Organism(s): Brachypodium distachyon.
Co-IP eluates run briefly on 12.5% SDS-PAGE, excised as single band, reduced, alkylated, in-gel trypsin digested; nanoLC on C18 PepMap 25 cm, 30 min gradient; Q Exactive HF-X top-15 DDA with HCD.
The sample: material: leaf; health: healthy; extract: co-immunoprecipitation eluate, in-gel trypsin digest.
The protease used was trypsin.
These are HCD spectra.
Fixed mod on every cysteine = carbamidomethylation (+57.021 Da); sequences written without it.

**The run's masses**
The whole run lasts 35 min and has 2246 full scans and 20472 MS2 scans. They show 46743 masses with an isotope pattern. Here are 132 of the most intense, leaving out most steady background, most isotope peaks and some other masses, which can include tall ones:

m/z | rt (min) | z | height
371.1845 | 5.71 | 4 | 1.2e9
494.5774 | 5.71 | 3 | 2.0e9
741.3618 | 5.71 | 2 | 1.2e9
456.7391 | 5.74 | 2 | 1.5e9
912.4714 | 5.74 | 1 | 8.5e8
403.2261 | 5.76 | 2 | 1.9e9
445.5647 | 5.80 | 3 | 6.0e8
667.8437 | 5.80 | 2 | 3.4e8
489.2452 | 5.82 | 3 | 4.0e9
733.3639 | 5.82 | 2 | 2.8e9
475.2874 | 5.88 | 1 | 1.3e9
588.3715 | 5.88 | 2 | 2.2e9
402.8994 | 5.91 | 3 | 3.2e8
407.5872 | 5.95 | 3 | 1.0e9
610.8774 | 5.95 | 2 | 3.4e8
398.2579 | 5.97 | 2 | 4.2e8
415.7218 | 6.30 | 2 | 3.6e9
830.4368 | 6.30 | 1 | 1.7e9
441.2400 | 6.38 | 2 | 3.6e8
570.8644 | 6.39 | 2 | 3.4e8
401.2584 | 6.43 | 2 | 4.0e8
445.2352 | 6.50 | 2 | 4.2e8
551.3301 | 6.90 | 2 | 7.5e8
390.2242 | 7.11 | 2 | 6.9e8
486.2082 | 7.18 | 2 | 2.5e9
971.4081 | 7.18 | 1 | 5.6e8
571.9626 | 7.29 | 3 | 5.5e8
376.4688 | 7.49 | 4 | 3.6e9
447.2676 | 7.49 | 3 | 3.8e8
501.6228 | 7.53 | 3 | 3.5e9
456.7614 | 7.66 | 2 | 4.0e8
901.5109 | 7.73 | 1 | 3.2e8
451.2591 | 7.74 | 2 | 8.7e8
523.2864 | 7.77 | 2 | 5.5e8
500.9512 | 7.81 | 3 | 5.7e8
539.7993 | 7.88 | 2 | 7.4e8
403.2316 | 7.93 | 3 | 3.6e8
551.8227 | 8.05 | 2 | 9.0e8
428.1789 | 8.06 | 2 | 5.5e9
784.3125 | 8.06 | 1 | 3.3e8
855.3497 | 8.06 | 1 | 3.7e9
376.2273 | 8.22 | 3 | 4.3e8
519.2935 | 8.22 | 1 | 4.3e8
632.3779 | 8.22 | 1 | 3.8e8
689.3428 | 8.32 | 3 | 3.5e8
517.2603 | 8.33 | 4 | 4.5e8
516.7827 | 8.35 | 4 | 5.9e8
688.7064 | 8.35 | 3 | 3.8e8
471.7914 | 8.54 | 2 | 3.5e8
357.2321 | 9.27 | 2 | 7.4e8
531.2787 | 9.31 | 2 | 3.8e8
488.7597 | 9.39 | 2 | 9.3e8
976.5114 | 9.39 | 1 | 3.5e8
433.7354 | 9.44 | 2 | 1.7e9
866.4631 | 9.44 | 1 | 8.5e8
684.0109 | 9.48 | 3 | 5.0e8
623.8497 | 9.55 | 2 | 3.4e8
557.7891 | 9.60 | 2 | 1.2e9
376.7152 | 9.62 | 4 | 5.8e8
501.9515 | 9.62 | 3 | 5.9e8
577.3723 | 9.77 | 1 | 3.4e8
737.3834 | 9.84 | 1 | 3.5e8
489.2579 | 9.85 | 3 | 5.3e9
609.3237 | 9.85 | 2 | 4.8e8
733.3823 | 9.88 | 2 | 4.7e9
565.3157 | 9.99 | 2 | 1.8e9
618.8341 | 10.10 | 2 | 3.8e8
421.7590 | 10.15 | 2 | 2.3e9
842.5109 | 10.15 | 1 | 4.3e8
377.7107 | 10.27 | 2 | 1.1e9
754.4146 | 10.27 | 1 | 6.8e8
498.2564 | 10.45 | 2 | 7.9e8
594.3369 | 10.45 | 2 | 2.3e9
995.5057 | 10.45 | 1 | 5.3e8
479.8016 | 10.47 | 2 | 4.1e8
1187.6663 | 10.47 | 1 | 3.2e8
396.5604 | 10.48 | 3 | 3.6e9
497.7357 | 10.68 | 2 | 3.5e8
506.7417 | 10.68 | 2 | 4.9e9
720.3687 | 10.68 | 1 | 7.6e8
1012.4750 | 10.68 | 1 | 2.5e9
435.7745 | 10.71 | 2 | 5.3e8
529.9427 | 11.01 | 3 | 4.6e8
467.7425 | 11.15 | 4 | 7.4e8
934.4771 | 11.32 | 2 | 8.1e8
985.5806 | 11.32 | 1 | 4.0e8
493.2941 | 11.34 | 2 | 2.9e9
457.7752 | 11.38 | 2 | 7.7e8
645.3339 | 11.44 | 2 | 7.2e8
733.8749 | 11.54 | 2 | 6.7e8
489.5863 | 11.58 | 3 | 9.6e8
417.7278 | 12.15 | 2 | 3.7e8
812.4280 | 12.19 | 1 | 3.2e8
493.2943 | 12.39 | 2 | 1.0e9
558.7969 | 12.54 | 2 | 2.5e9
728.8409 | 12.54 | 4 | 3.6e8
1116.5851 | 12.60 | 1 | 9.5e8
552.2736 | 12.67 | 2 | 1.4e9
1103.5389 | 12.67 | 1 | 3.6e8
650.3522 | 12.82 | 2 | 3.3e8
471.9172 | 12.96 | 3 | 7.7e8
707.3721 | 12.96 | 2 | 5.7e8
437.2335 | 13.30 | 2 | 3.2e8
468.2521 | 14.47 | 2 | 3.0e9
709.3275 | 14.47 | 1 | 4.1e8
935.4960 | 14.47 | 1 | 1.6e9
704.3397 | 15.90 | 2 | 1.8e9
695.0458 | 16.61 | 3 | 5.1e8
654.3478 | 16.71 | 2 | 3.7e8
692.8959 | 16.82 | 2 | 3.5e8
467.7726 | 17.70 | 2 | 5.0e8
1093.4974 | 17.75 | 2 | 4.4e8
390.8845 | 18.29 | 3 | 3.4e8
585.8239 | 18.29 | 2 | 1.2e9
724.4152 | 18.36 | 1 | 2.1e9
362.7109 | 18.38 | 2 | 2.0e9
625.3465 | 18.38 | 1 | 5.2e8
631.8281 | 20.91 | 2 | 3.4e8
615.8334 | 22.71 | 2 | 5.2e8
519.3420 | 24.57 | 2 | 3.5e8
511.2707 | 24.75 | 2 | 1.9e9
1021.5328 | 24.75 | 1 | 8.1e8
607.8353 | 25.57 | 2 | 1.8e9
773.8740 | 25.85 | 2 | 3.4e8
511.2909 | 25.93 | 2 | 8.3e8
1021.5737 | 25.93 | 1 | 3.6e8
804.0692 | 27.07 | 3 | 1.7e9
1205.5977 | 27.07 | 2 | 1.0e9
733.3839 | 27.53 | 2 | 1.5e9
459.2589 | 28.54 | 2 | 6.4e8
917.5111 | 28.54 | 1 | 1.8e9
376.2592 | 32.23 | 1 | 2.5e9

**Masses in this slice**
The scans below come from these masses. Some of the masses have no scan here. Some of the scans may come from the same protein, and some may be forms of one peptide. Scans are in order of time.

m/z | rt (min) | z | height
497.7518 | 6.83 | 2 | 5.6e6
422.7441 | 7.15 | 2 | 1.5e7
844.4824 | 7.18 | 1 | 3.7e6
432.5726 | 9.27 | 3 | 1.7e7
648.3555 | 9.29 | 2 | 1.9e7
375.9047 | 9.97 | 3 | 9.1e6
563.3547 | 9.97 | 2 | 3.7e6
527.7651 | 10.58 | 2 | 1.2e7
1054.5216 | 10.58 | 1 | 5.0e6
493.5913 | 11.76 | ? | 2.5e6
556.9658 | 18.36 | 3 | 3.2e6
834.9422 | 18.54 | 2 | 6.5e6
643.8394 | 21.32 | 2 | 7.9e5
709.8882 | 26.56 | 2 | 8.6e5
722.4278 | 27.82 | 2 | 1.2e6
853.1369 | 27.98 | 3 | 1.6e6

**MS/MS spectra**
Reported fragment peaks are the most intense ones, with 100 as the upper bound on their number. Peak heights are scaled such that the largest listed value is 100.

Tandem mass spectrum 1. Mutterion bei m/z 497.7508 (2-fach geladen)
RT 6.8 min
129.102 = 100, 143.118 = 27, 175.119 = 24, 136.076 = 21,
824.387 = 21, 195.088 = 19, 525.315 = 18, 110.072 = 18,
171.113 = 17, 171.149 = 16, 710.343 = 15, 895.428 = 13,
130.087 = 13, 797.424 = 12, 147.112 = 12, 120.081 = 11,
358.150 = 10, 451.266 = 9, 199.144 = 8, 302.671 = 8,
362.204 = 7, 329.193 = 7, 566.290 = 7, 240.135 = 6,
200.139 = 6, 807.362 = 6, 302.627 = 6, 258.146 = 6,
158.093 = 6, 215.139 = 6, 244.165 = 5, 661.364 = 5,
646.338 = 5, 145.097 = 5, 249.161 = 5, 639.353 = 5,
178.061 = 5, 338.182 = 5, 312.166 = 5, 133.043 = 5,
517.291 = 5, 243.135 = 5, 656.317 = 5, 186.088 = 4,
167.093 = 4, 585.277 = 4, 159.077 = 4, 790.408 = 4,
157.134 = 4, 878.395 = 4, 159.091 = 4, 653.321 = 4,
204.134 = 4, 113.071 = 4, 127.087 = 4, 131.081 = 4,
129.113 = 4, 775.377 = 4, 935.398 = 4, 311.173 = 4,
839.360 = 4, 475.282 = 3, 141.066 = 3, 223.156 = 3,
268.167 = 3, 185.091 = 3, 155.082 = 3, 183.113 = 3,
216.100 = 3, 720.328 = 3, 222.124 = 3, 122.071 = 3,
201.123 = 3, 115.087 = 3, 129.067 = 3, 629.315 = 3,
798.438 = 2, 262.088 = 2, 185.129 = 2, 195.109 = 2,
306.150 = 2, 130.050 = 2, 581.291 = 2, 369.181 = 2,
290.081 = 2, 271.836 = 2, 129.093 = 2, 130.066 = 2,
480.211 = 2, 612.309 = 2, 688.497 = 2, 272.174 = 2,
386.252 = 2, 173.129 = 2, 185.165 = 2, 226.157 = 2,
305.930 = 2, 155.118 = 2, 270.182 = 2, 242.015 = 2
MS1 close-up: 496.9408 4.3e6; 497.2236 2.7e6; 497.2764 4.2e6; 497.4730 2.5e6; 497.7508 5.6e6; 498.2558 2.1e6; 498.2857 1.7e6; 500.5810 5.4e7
Match: VANGSDLYR (confidence 0.99)
From: PDZ domain-containing protein (LOC100824173, I1HG88)
What each peak is: R immonium at 129.113 | Y immonium at 136.076 | a2 at 143.118 | y1-NH3 at 158.093 | b2 at 171.113 | y1 at 175.119 | y2 at 338.182 | y3 at 451.266 | y4 at 566.290 | y5 at 653.321 | y6 at 710.343 | y7-NH3 at 807.362 | y7 at 824.387 | y8-NH3 at 878.395 | y8 at 895.428

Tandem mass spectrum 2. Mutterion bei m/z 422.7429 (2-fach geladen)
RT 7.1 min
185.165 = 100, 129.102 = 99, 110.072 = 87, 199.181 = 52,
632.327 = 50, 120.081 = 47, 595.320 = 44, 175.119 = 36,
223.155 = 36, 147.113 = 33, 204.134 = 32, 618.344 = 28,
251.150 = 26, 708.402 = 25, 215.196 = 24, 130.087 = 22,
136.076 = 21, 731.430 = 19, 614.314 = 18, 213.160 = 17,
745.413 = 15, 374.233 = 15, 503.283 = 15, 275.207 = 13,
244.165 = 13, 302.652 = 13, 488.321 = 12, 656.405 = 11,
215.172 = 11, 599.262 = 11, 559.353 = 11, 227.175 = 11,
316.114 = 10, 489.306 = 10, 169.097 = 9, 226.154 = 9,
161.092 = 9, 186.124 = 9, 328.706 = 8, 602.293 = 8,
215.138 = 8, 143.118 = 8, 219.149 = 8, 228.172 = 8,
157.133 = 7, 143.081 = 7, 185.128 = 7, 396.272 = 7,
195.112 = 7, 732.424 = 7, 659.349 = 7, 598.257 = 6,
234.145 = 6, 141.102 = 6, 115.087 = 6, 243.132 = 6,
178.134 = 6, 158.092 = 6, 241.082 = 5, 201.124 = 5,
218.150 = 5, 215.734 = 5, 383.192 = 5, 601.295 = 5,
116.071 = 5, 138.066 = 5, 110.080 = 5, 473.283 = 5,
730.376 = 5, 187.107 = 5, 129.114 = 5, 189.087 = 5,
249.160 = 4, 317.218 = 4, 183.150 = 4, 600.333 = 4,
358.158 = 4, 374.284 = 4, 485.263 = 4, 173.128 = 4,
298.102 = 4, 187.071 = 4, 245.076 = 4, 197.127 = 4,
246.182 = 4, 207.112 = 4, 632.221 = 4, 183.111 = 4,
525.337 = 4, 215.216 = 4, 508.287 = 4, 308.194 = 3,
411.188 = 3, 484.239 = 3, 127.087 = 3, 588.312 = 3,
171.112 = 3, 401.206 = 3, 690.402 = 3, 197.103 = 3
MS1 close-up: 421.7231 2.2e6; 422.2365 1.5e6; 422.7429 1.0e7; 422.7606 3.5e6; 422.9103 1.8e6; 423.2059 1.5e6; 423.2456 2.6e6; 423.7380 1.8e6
Match: VIEEGLGK (confidence 0.99)
From: Ribosomal protein L30 ferredoxin-like fold domain-containing protein (LOC100829357, I1J1I2)
What each peak is: y1-H2O at 129.102 | y1-NH3 at 130.087 | y1 at 147.113 | a2 at 185.165 | y2-H2O at 186.124 | y2-NH3 at 187.107 | y2 at 204.134 | b2 at 213.160 | internal EEG-H2O at 298.102 | internal EEG at 316.114 | y3 at 317.218 | y5 at 503.283 | y6-H2O at 614.314 | y6 at 632.327 | y7 at 745.413

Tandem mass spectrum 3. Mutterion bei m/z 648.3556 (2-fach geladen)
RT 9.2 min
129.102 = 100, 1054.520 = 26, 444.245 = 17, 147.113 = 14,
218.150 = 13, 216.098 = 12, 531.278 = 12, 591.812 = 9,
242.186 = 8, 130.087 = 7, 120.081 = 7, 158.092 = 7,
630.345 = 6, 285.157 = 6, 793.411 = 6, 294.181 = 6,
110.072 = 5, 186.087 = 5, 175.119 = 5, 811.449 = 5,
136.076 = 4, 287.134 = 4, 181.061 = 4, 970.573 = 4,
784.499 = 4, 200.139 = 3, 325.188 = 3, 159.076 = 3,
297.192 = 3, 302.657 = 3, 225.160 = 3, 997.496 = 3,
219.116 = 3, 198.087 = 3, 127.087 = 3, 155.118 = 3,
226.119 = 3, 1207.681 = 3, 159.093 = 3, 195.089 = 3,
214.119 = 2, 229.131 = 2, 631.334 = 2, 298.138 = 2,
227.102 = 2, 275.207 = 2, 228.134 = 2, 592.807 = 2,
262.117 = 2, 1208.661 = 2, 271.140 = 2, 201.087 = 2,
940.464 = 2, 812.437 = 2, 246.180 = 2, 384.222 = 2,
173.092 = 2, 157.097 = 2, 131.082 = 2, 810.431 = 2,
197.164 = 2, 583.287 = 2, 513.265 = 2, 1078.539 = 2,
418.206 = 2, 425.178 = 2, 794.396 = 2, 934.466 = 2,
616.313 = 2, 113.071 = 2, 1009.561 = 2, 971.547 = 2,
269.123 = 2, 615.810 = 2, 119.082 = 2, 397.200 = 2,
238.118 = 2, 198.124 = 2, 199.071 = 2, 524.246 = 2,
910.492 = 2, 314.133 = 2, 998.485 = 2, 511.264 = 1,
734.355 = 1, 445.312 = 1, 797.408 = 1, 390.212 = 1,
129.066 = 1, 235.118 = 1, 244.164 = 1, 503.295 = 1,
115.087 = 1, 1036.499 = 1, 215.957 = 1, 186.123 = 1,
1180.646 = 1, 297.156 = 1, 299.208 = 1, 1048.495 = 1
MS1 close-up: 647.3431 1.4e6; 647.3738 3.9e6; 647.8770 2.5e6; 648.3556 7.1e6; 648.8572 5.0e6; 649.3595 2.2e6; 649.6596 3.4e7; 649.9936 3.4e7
Match: LKGGFYVSPEAK (confidence 0.99)
From: Ribosomal protein L30 ferredoxin-like fold domain-containing protein (LOC100829357, I1J1I2)
What each peak is: F immonium at 120.081 | y1-H2O at 129.102 | y1-NH3 at 130.087 | Y immonium at 136.076 | y1 at 147.113 | y2-H2O at 200.139 | y2 at 218.150 | b2-NH3 at 225.160 | b2 at 242.186 | internal GGF at 262.117 | internal PEA at 298.138 | b3 at 299.208 | internal SPE at 314.133 | internal KGGF at 390.212 | y4 at 444.245 | b5 at 503.295 | y5-H2O at 513.265 | y5 at 531.278 | y11++ at 591.812 | y6 at 630.345 | y7 at 793.411 | y9 at 997.496 | y10-H2O at 1036.499 | y10 at 1054.520

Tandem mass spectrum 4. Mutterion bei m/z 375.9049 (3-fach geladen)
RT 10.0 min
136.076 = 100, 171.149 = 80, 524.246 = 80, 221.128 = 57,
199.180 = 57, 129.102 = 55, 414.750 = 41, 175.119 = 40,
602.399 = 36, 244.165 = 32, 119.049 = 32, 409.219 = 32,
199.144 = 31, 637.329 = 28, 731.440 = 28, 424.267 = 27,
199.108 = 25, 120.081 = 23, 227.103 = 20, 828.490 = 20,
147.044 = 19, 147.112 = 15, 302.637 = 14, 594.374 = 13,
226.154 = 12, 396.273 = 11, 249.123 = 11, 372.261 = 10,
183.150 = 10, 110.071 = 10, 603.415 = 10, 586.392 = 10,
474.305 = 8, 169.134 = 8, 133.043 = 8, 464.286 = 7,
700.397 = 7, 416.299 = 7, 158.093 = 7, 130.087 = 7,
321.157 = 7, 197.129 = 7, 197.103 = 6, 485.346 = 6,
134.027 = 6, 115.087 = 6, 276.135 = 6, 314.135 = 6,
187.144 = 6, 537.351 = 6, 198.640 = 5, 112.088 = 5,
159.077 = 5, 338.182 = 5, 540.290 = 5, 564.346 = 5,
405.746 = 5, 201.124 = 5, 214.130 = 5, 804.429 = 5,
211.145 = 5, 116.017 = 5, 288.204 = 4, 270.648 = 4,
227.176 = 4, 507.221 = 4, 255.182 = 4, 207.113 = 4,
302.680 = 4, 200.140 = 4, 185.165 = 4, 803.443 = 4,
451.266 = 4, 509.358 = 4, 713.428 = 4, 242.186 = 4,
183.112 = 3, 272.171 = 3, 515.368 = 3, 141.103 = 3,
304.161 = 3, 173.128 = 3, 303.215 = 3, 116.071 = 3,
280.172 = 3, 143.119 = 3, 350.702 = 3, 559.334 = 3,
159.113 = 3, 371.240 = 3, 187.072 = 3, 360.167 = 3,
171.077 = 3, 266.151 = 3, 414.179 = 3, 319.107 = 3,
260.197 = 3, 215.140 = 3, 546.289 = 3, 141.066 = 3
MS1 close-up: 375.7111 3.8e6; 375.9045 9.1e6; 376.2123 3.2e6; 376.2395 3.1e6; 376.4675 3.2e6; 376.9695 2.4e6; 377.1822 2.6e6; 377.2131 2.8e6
Match: VVVPESVLRK (confidence 0.99)
From: Ribosomal protein L30 ferredoxin-like fold domain-containing protein (LOC100829357, I1J1I2)
What each peak is: R-NH3 immonium at 112.088 | y1-H2O at 129.102 | y1-NH3 at 130.087 | y1 at 147.112 | a2 at 171.149 | b2 at 199.144 | y3-NH3++ at 200.140 | y2 at 303.215 | internal PES at 314.135 | y7-H2O++ at 405.746 | y7++ at 414.750 | y3 at 416.299 | y8++ at 464.286 | y4 at 515.368 | y5 at 602.399 | y6-H2O at 713.428 | y6 at 731.440 | y7 at 828.490
Probably co-isolated: YGRPLLGCTIKPK, 4+, precursor 376.47. Ions: y2 at 244.165 | y3 at 372.261 | y4 at 485.346 | y5 at 586.392 | y7 at 803.443

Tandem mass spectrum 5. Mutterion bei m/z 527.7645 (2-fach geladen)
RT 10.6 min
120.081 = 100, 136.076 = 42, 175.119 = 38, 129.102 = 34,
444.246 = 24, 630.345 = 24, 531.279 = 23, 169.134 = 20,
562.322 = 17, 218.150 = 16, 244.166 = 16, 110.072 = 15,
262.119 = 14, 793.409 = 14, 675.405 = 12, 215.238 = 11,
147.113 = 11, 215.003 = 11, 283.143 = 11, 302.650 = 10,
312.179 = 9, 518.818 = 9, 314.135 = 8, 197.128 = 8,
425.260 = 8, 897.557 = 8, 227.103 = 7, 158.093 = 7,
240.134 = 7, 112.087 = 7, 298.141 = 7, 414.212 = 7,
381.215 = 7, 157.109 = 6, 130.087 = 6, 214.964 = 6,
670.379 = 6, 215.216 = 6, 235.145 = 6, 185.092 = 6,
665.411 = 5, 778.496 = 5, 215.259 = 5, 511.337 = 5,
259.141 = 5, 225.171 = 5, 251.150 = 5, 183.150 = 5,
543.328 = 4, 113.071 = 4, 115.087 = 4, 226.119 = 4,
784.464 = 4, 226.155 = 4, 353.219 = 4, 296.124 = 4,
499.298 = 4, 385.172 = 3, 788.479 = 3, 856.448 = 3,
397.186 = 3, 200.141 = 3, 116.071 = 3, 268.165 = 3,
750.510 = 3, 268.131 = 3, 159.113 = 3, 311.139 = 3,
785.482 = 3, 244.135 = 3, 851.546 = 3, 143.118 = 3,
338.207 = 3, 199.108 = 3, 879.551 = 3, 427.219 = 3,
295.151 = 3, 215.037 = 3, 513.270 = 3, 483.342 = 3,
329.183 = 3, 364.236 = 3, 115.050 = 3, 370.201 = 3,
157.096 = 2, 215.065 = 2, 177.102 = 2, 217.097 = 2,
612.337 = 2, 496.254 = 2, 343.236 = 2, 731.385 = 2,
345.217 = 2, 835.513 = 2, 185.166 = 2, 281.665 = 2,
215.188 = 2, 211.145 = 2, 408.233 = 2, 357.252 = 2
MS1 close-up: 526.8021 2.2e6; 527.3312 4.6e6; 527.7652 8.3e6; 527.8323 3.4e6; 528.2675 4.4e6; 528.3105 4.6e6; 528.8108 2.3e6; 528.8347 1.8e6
Relative to scan 3, this peptide measures about 241.18 Da lighter. Shared peaks include that scan's y1, y2, y4, y5, y6 and y7. Moved by the same mass: scan 3's b5 to 262.119 (b3 here).
Match: GGFYVSPEAK (confidence 0.99)
From: Ribosomal protein L30 ferredoxin-like fold domain-containing protein (LOC100829357, I1J1I2)
What each peak is: b2 at 115.050 | F immonium at 120.081 | y1-H2O at 129.102 | y1-NH3 at 130.087 | Y immonium at 136.076 | y1 at 147.113 | y2-H2O at 200.141 | y2 at 218.150 | b3 at 262.119 | internal SPE-H2O at 296.124 | internal PEA at 298.141 | internal SPE at 314.135 | y3-H2O at 329.183 | internal SPEA at 385.172 | y4-NH3 at 427.219 | y4 at 444.246 | y5-H2O at 513.270 | y5 at 531.279 | y6-H2O at 612.337 | y6 at 630.345 | y7 at 793.409

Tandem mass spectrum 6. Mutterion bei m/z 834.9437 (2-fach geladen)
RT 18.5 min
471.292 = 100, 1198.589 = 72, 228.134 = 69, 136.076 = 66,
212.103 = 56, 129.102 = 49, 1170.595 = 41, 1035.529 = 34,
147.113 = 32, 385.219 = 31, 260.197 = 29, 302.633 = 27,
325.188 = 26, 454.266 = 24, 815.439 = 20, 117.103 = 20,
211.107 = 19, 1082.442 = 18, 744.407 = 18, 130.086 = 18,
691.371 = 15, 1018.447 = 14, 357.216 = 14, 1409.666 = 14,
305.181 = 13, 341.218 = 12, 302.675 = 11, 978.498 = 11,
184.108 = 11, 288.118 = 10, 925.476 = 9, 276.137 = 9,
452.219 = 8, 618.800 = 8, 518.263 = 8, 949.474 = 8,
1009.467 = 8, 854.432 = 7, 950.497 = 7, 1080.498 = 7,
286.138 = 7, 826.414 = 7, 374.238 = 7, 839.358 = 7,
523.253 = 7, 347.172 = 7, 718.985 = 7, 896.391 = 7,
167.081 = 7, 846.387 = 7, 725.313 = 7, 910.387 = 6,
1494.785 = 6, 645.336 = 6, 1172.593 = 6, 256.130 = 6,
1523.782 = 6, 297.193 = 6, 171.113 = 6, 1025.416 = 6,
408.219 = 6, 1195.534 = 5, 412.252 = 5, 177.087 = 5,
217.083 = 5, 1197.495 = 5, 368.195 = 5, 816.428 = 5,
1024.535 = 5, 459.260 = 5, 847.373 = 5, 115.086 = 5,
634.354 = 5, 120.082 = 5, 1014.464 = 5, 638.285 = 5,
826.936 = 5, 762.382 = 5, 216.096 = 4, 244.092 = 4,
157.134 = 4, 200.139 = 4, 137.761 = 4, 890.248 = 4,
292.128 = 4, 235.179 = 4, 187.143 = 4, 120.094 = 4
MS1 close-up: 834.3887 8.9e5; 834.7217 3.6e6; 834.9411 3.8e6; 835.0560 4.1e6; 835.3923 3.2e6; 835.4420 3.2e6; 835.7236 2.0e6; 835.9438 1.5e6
Match: RVEPYVAYGYPNLK (confidence 0.99)
From: Ribosomal protein L30 ferredoxin-like fold domain-containing protein (LOC100829357, I1J1I2)
What each peak is: y1-H2O at 129.102 | y1-NH3 at 130.086 | Y immonium at 136.076 | y1 at 147.113 | internal VA at 171.113 | internal PN-CO at 184.108 | internal NL-CO at 200.139 | internal PN at 212.103 | internal NL at 228.134 | y2 at 260.197 | internal AYG at 292.128 | internal PNL at 325.188 | y3-NH3 at 357.216 | b3-NH3 at 368.195 | y3 at 374.238 | b3 at 385.219 | b7++ at 408.219 | y4-NH3 at 454.266 | y4 at 471.292 | b9++ at 518.263 | y5 at 634.354 | b5 at 645.336 | y6 at 691.371 | b6 at 744.407 | b7 at 815.439 | prec-NH3++ at 826.414 | y7 at 854.432 | y8 at 925.476 | b8 at 978.498 | y9 at 1024.535 | b9 at 1035.529 | y10-NH3 at 1170.595 | b10 at 1198.589 | b12 at 1409.666 | y13-H2O at 1494.785

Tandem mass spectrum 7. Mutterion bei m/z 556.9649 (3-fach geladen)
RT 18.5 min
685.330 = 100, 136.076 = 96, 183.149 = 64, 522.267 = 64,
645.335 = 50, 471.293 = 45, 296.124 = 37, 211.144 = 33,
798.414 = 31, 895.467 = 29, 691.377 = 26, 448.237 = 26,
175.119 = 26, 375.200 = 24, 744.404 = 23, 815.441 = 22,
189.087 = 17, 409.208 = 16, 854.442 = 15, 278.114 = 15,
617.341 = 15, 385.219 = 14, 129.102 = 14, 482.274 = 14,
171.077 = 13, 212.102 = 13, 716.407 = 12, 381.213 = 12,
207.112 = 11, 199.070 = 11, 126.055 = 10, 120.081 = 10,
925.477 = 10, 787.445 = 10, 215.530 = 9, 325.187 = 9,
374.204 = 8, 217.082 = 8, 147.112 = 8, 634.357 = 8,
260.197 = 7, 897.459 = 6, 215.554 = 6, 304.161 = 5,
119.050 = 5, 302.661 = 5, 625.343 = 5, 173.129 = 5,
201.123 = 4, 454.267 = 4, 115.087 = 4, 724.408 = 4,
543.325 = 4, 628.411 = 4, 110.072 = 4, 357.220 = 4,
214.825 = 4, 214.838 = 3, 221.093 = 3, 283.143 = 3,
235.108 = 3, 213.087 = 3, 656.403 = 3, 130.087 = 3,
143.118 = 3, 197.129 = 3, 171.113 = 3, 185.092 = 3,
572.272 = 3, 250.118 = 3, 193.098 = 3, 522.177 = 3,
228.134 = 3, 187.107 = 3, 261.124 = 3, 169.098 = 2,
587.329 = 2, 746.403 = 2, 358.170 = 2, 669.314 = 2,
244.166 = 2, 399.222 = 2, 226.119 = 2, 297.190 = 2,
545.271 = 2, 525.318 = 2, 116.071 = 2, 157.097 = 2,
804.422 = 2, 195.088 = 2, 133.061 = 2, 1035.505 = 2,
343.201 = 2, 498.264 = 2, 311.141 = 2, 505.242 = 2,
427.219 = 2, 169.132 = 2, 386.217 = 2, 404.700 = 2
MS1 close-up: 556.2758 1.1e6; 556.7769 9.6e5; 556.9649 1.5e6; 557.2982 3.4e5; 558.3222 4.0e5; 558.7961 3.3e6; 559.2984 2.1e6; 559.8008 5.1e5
The same neutral mass as scan 6, at another charge and at about the same time. Recurring here: that scan's b7, y1, y2, y4, y5, y6, y7 and y8.
Match: RVEPYVAYGYPNLK (confidence 0.99)
From: Ribosomal protein L30 ferredoxin-like fold domain-containing protein (LOC100829357, I1J1I2)
What each peak is: b2-NH3++ at 120.081 | y1-H2O at 129.102 | y1-NH3 at 130.087 | Y immonium at 136.076 | y1 at 147.112 | y2 at 260.197 | internal PNL at 325.187 | b3 at 385.219 | b7-H2O++ at 399.222 | y4-NH3 at 454.267 | y4 at 471.293 | b4 at 482.274 | a5 at 617.341 | y5 at 634.357 | b5 at 645.335 | y6 at 691.377 | a6 at 716.407 | b6 at 744.404 | a7 at 787.445 | b7-NH3 at 798.414 | b7 at 815.441 | y7 at 854.442 | y8 at 925.477
Probably co-isolated: ESPLYFAER, 2+, precursor 556.28. Ions: y1 at 175.119 | b2 at 217.082 | y2 at 304.161 | y3 at 375.200 | b4 at 427.219 | y4 at 522.267 | y5 at 685.330 | y7 at 895.467

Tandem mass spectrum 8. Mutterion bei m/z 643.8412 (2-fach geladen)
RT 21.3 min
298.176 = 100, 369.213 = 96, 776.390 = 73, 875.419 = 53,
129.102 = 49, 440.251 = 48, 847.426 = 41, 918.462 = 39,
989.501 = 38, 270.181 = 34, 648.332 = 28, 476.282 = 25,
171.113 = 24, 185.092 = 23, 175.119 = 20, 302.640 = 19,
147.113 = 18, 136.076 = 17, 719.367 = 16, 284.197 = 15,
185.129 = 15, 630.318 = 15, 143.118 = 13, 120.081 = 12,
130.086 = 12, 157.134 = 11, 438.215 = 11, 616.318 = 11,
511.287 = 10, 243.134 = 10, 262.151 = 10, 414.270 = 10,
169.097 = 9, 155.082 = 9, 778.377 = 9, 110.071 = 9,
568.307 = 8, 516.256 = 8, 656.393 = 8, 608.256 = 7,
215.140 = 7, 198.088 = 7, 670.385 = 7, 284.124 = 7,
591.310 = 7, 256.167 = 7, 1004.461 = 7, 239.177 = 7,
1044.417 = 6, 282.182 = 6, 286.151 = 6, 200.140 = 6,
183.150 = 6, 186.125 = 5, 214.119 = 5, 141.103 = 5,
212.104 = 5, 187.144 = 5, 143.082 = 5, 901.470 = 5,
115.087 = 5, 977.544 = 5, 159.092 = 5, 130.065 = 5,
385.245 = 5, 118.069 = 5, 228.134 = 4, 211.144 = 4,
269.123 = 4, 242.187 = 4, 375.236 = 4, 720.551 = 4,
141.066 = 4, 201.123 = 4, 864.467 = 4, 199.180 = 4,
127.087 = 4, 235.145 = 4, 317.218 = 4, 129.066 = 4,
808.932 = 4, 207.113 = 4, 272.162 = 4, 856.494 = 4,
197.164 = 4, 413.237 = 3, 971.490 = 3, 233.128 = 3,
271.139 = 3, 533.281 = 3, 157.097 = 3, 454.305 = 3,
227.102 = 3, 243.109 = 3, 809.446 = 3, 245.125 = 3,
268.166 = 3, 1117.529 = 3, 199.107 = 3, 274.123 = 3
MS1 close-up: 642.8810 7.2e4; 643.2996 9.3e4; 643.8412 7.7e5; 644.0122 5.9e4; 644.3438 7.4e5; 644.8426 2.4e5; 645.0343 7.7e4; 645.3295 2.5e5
Match: (+42.01)-AAIAAAGAGDTLSR (confidence 0.99)
From: Ketoreductase domain-containing protein (BRADI_4g11400v3, A0A2K2CM40)
What each peak is: internal AA-CO at 115.087 | internal AG at 129.066 | internal AA at 143.082 | a2 at 157.097 | internal AI-CO at 157.134 | y1 at 175.119 | b2 at 185.092 | internal AI at 185.129 | internal TL-CO at 187.144 | internal LS at 201.123 | internal AAA at 214.119 | internal TL at 215.140 | y2-NH3 at 245.125 | internal AIA at 256.167 | y2 at 262.151 | a3 at 270.181 | internal AAAG at 271.139 | b3 at 298.176 | b4 at 369.213 | y3 at 375.236 | b5 at 440.251 | y4 at 476.282 | b6 at 511.287 | b7 at 568.307 | y5 at 591.310 | y6-H2O at 630.318 | y6 at 648.332 | y7 at 719.367 | y8 at 776.390 | y9 at 847.426 | y10 at 918.462 | y11-H2O at 971.490 | y11 at 989.501
Probably co-isolated: TGLLTGLPGATER, 2+, precursor 643.36. Ions: b3 at 272.162 | b4 at 385.245 | b7 at 656.393 | y9 at 901.470

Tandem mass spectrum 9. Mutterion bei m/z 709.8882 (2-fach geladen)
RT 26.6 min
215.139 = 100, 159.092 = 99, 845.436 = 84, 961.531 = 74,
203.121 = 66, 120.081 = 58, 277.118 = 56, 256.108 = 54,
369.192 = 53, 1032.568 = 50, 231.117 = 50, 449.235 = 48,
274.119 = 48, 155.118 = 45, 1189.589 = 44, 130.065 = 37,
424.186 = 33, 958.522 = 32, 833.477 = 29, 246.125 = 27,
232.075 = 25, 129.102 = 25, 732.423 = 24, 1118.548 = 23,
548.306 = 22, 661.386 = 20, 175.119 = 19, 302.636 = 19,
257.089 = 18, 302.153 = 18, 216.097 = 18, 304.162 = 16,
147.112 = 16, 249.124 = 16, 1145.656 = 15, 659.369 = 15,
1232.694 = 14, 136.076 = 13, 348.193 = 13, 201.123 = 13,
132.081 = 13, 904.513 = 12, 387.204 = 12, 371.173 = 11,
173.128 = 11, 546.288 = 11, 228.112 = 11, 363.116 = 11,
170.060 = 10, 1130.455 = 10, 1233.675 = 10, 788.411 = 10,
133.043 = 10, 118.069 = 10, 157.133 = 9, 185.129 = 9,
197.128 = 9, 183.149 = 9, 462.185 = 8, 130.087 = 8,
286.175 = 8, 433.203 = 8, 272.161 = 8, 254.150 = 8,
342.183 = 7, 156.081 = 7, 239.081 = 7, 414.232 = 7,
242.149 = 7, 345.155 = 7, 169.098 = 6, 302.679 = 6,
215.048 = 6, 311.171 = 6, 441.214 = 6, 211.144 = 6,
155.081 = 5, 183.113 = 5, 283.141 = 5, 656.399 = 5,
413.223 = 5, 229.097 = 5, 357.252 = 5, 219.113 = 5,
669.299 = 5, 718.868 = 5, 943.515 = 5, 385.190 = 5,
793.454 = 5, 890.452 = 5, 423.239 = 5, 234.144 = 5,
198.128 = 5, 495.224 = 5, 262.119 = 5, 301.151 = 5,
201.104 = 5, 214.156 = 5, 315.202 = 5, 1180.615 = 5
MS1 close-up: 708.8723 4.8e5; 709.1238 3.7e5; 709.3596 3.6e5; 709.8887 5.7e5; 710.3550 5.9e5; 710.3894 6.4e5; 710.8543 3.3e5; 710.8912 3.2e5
Match: WSLAGATALVTGGSK (confidence 0.99)
From: Ketoreductase domain-containing protein (BRADI_4g11400v3, A0A2K2CM40)
What each peak is: y1-H2O at 129.102 | y1-NH3 at 130.087 | y1 at 147.112 | W immonium at 159.092 | internal TGG at 216.097 | y2 at 234.144 | internal LAG at 242.149 | a2 at 246.125 | internal SLA-H2O at 254.150 | b2-H2O at 256.108 | internal SLA at 272.161 | b2 at 274.119 | internal TAL at 286.175 | internal AGAT at 301.151 | y4 at 348.193 | b3-H2O at 369.192 | b3 at 387.204 | y5 at 449.235 | y6 at 548.306 | y7 at 661.386 | y8 at 732.423 | y9 at 833.477 | y10 at 904.513 | y11-H2O at 943.515 | y11 at 961.531 | y12 at 1032.568 | y13 at 1145.656 | y14 at 1232.694
Probably co-isolated: VMACIGELLEER, 2+, precursor 710.36. Ions: y1 at 175.119 | b2 at 231.117 | b3 at 302.153 | y2 at 304.162 | y3 at 433.203 | b4 at 462.185 | y4 at 546.288 | y5 at 659.369 | y6 at 788.411 | y7 at 845.436 | y8 at 958.522 | y9 at 1118.548 | y10 at 1189.589

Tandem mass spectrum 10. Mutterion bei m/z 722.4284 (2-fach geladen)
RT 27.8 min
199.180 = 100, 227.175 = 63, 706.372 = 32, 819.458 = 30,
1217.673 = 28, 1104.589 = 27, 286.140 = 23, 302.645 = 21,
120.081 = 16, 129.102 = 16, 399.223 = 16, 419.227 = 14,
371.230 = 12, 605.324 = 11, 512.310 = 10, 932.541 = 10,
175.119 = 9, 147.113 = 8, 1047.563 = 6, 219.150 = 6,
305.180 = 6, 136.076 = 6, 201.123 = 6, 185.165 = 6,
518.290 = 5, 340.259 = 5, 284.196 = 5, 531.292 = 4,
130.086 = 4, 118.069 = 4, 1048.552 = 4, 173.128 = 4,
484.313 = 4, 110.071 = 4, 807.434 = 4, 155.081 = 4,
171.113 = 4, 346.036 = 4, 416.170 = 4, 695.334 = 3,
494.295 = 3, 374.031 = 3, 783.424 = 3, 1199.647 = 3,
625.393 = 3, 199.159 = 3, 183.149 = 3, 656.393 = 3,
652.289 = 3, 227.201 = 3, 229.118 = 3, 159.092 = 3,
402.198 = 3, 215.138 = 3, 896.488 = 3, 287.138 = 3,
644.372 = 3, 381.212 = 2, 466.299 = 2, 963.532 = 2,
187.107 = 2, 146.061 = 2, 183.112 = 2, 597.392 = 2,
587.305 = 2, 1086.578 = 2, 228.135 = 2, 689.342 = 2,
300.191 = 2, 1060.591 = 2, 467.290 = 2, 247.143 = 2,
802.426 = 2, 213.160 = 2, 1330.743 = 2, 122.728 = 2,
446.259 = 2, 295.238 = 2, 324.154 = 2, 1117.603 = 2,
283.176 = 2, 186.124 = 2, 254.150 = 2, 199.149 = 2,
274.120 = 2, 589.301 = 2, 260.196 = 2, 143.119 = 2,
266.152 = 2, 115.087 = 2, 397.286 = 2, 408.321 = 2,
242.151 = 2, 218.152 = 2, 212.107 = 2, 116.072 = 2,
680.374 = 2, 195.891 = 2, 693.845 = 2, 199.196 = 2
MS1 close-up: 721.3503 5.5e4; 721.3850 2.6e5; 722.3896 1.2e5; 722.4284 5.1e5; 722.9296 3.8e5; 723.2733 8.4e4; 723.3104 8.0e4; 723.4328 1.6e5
Match: LILGDIITSVNGTK (confidence 0.99)
From: PDZ domain-containing protein (LOC100824173, I1HG88)
What each peak is: y1-H2O at 129.102 | y1-NH3 at 130.086 | internal LG-CO at 143.119 | y1 at 147.113 | internal LG at 171.113 | internal SV at 187.107 | a2 at 199.180 | internal DI-CO at 201.123 | internal IT at 215.138 | b2 at 227.175 | internal DI at 229.118 | internal ILG at 284.196 | internal LGD at 286.140 | y3 at 305.180 | b3 at 340.259 | b4 at 397.286 | internal ILGD at 399.223 | y4-NH3 at 402.198 | y4 at 419.227 | a5 at 484.313 | b5-H2O at 494.295 | b5 at 512.310 | y5 at 518.290 | y6-H2O at 587.305 | y6 at 605.324 | b6 at 625.393 | y7-NH3 at 689.342 | y7 at 706.372 | y8-NH3 at 802.426 | y8 at 819.458 | y9 at 932.541 | y10 at 1047.563 | y11-H2O at 1086.578 | y11 at 1104.589 | y12-H2O at 1199.647 | y12 at 1217.673 | y13 at 1330.743

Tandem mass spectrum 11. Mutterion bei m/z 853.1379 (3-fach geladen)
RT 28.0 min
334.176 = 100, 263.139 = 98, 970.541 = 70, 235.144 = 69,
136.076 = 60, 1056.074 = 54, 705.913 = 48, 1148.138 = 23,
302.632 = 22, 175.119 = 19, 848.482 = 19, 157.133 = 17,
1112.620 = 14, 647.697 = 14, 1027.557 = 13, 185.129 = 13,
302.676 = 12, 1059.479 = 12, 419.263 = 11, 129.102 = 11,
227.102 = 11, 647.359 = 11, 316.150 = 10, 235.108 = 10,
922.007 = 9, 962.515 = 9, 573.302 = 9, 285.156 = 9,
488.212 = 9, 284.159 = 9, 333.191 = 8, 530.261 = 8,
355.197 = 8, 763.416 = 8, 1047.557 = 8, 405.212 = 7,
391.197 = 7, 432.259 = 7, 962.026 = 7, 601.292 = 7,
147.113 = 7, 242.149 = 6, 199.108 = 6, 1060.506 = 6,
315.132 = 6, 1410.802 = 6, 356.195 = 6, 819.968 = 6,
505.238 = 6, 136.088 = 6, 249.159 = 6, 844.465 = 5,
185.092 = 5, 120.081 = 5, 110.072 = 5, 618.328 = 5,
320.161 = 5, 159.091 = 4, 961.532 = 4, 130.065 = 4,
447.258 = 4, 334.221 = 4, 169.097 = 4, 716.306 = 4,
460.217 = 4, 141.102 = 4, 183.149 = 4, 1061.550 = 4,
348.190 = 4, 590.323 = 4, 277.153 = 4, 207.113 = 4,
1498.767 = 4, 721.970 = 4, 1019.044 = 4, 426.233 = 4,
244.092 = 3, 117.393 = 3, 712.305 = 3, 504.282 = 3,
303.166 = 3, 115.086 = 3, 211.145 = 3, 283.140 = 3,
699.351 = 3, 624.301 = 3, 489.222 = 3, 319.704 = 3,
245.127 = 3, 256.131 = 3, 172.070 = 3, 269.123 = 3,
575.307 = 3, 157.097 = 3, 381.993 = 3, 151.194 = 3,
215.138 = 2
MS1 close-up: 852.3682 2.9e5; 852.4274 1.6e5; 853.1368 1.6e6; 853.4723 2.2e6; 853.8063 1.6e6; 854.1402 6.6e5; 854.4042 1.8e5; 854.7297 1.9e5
Match: VYAIGNPFGLDHTLTTGVISGLRR (confidence 0.99)
From: PDZ domain-containing protein (LOC100824173, I1HG88)
What each peak is: H immonium at 110.072 | F immonium at 120.081 | internal GV-CO at 129.102 | Y immonium at 136.076 | internal GV at 157.097 | internal AI-CO at 157.133 | internal GN at 172.070 | y1 at 175.119 | internal AI at 185.129 | internal YA-CO at 207.113 | internal TL at 215.138 | internal YA at 235.108 | a2 at 235.144 | internal AIG at 242.149 | b2-H2O at 245.127 | b2 at 263.139 | internal GNP at 269.123 | internal IGN at 285.156 | b3 at 334.176 | internal YAI at 348.190 | internal AIGN at 356.195 | internal YAIG at 405.212 | a4 at 419.263 | b4 at 447.258 | b5 at 504.282 | internal PFGLD at 530.261 | b6-NH3 at 601.292 | b6 at 618.328 | y13++ at 705.913 | y14++ at 763.416 | y15++ at 819.968 | y16++ at 848.482 | y17++ at 922.007 | y18-H2O++ at 961.532 | y18-NH3++ at 962.026 | y18++ at 970.541 | y19-NH3++ at 1019.044 | y19++ at 1027.557 | y20-NH3++ at 1047.557 | y20++ at 1056.074 | y21++ at 1112.620 | y22++ at 1148.138 | y13 at 1410.802 | b14 at 1498.767

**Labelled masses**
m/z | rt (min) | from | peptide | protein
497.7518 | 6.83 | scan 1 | VANGSDLYR | PDZ domain-containing protein (I1HG88)
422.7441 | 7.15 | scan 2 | VIEEGLGK | Ribosomal protein L30 ferredoxin-like fold domain-containing protein (I1J1I2)
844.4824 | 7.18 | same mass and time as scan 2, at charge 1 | VIEEGLGK | Ribosomal protein L30 ferredoxin-like fold domain-containing protein (I1J1I2)
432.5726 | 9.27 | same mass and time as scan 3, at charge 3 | LKGGFYVSPEAK | Ribosomal protein L30 ferredoxin-like fold domain-containing protein (I1J1I2)
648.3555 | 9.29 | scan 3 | LKGGFYVSPEAK | Ribosomal protein L30 ferredoxin-like fold domain-containing protein (I1J1I2)
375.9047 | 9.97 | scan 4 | VVVPESVLRK | Ribosomal protein L30 ferredoxin-like fold domain-containing protein (I1J1I2)
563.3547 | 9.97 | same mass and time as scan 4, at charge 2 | VVVPESVLRK | Ribosomal protein L30 ferredoxin-like fold domain-containing protein (I1J1I2)
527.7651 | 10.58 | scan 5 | GGFYVSPEAK | Ribosomal protein L30 ferredoxin-like fold domain-containing protein (I1J1I2)
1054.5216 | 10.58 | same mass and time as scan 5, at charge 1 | GGFYVSPEAK | Ribosomal protein L30 ferredoxin-like fold domain-containing protein (I1J1I2)
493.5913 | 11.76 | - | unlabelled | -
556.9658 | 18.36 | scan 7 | RVEPYVAYGYPNLK | Ribosomal protein L30 ferredoxin-like fold domain-containing protein (I1J1I2)
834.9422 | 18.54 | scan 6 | RVEPYVAYGYPNLK | Ribosomal protein L30 ferredoxin-like fold domain-containing protein (I1J1I2)
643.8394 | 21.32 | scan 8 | (+42.01)-AAIAAAGAGDTLSR | Ketoreductase domain-containing protein (A0A2K2CM40)
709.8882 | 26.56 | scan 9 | WSLAGATALVTGGSK | Ketoreductase domain-containing protein (A0A2K2CM40)
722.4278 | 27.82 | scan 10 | LILGDIITSVNGTK | PDZ domain-containing protein (I1HG88)
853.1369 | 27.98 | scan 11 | VYAIGNPFGLDHTLTTGVISGLRR | PDZ domain-containing protein (I1HG88)

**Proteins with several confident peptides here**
- Scans 1, 10 and 11: 3 peptides of PDZ domain-containing protein (LOC100824173, I1HG88). These scans cover residues 230-253 and 379-401 of its 436 residues.
- Scans 2, 3, 4, 5, 6 and 7: 5 peptides of Ribosomal protein L30 ferredoxin-like fold domain-containing protein (LOC100829357, I1J1I2). These scans cover residues 8-17, 73-84, 131-144 and 170-177 of its 244 residues.
- Scans 8 and 9: 2 peptides of Ketoreductase domain-containing protein (BRADI_4g11400v3, A0A2K2CM40). These scans cover residues 2-15 and 19-33 of its 364 residues.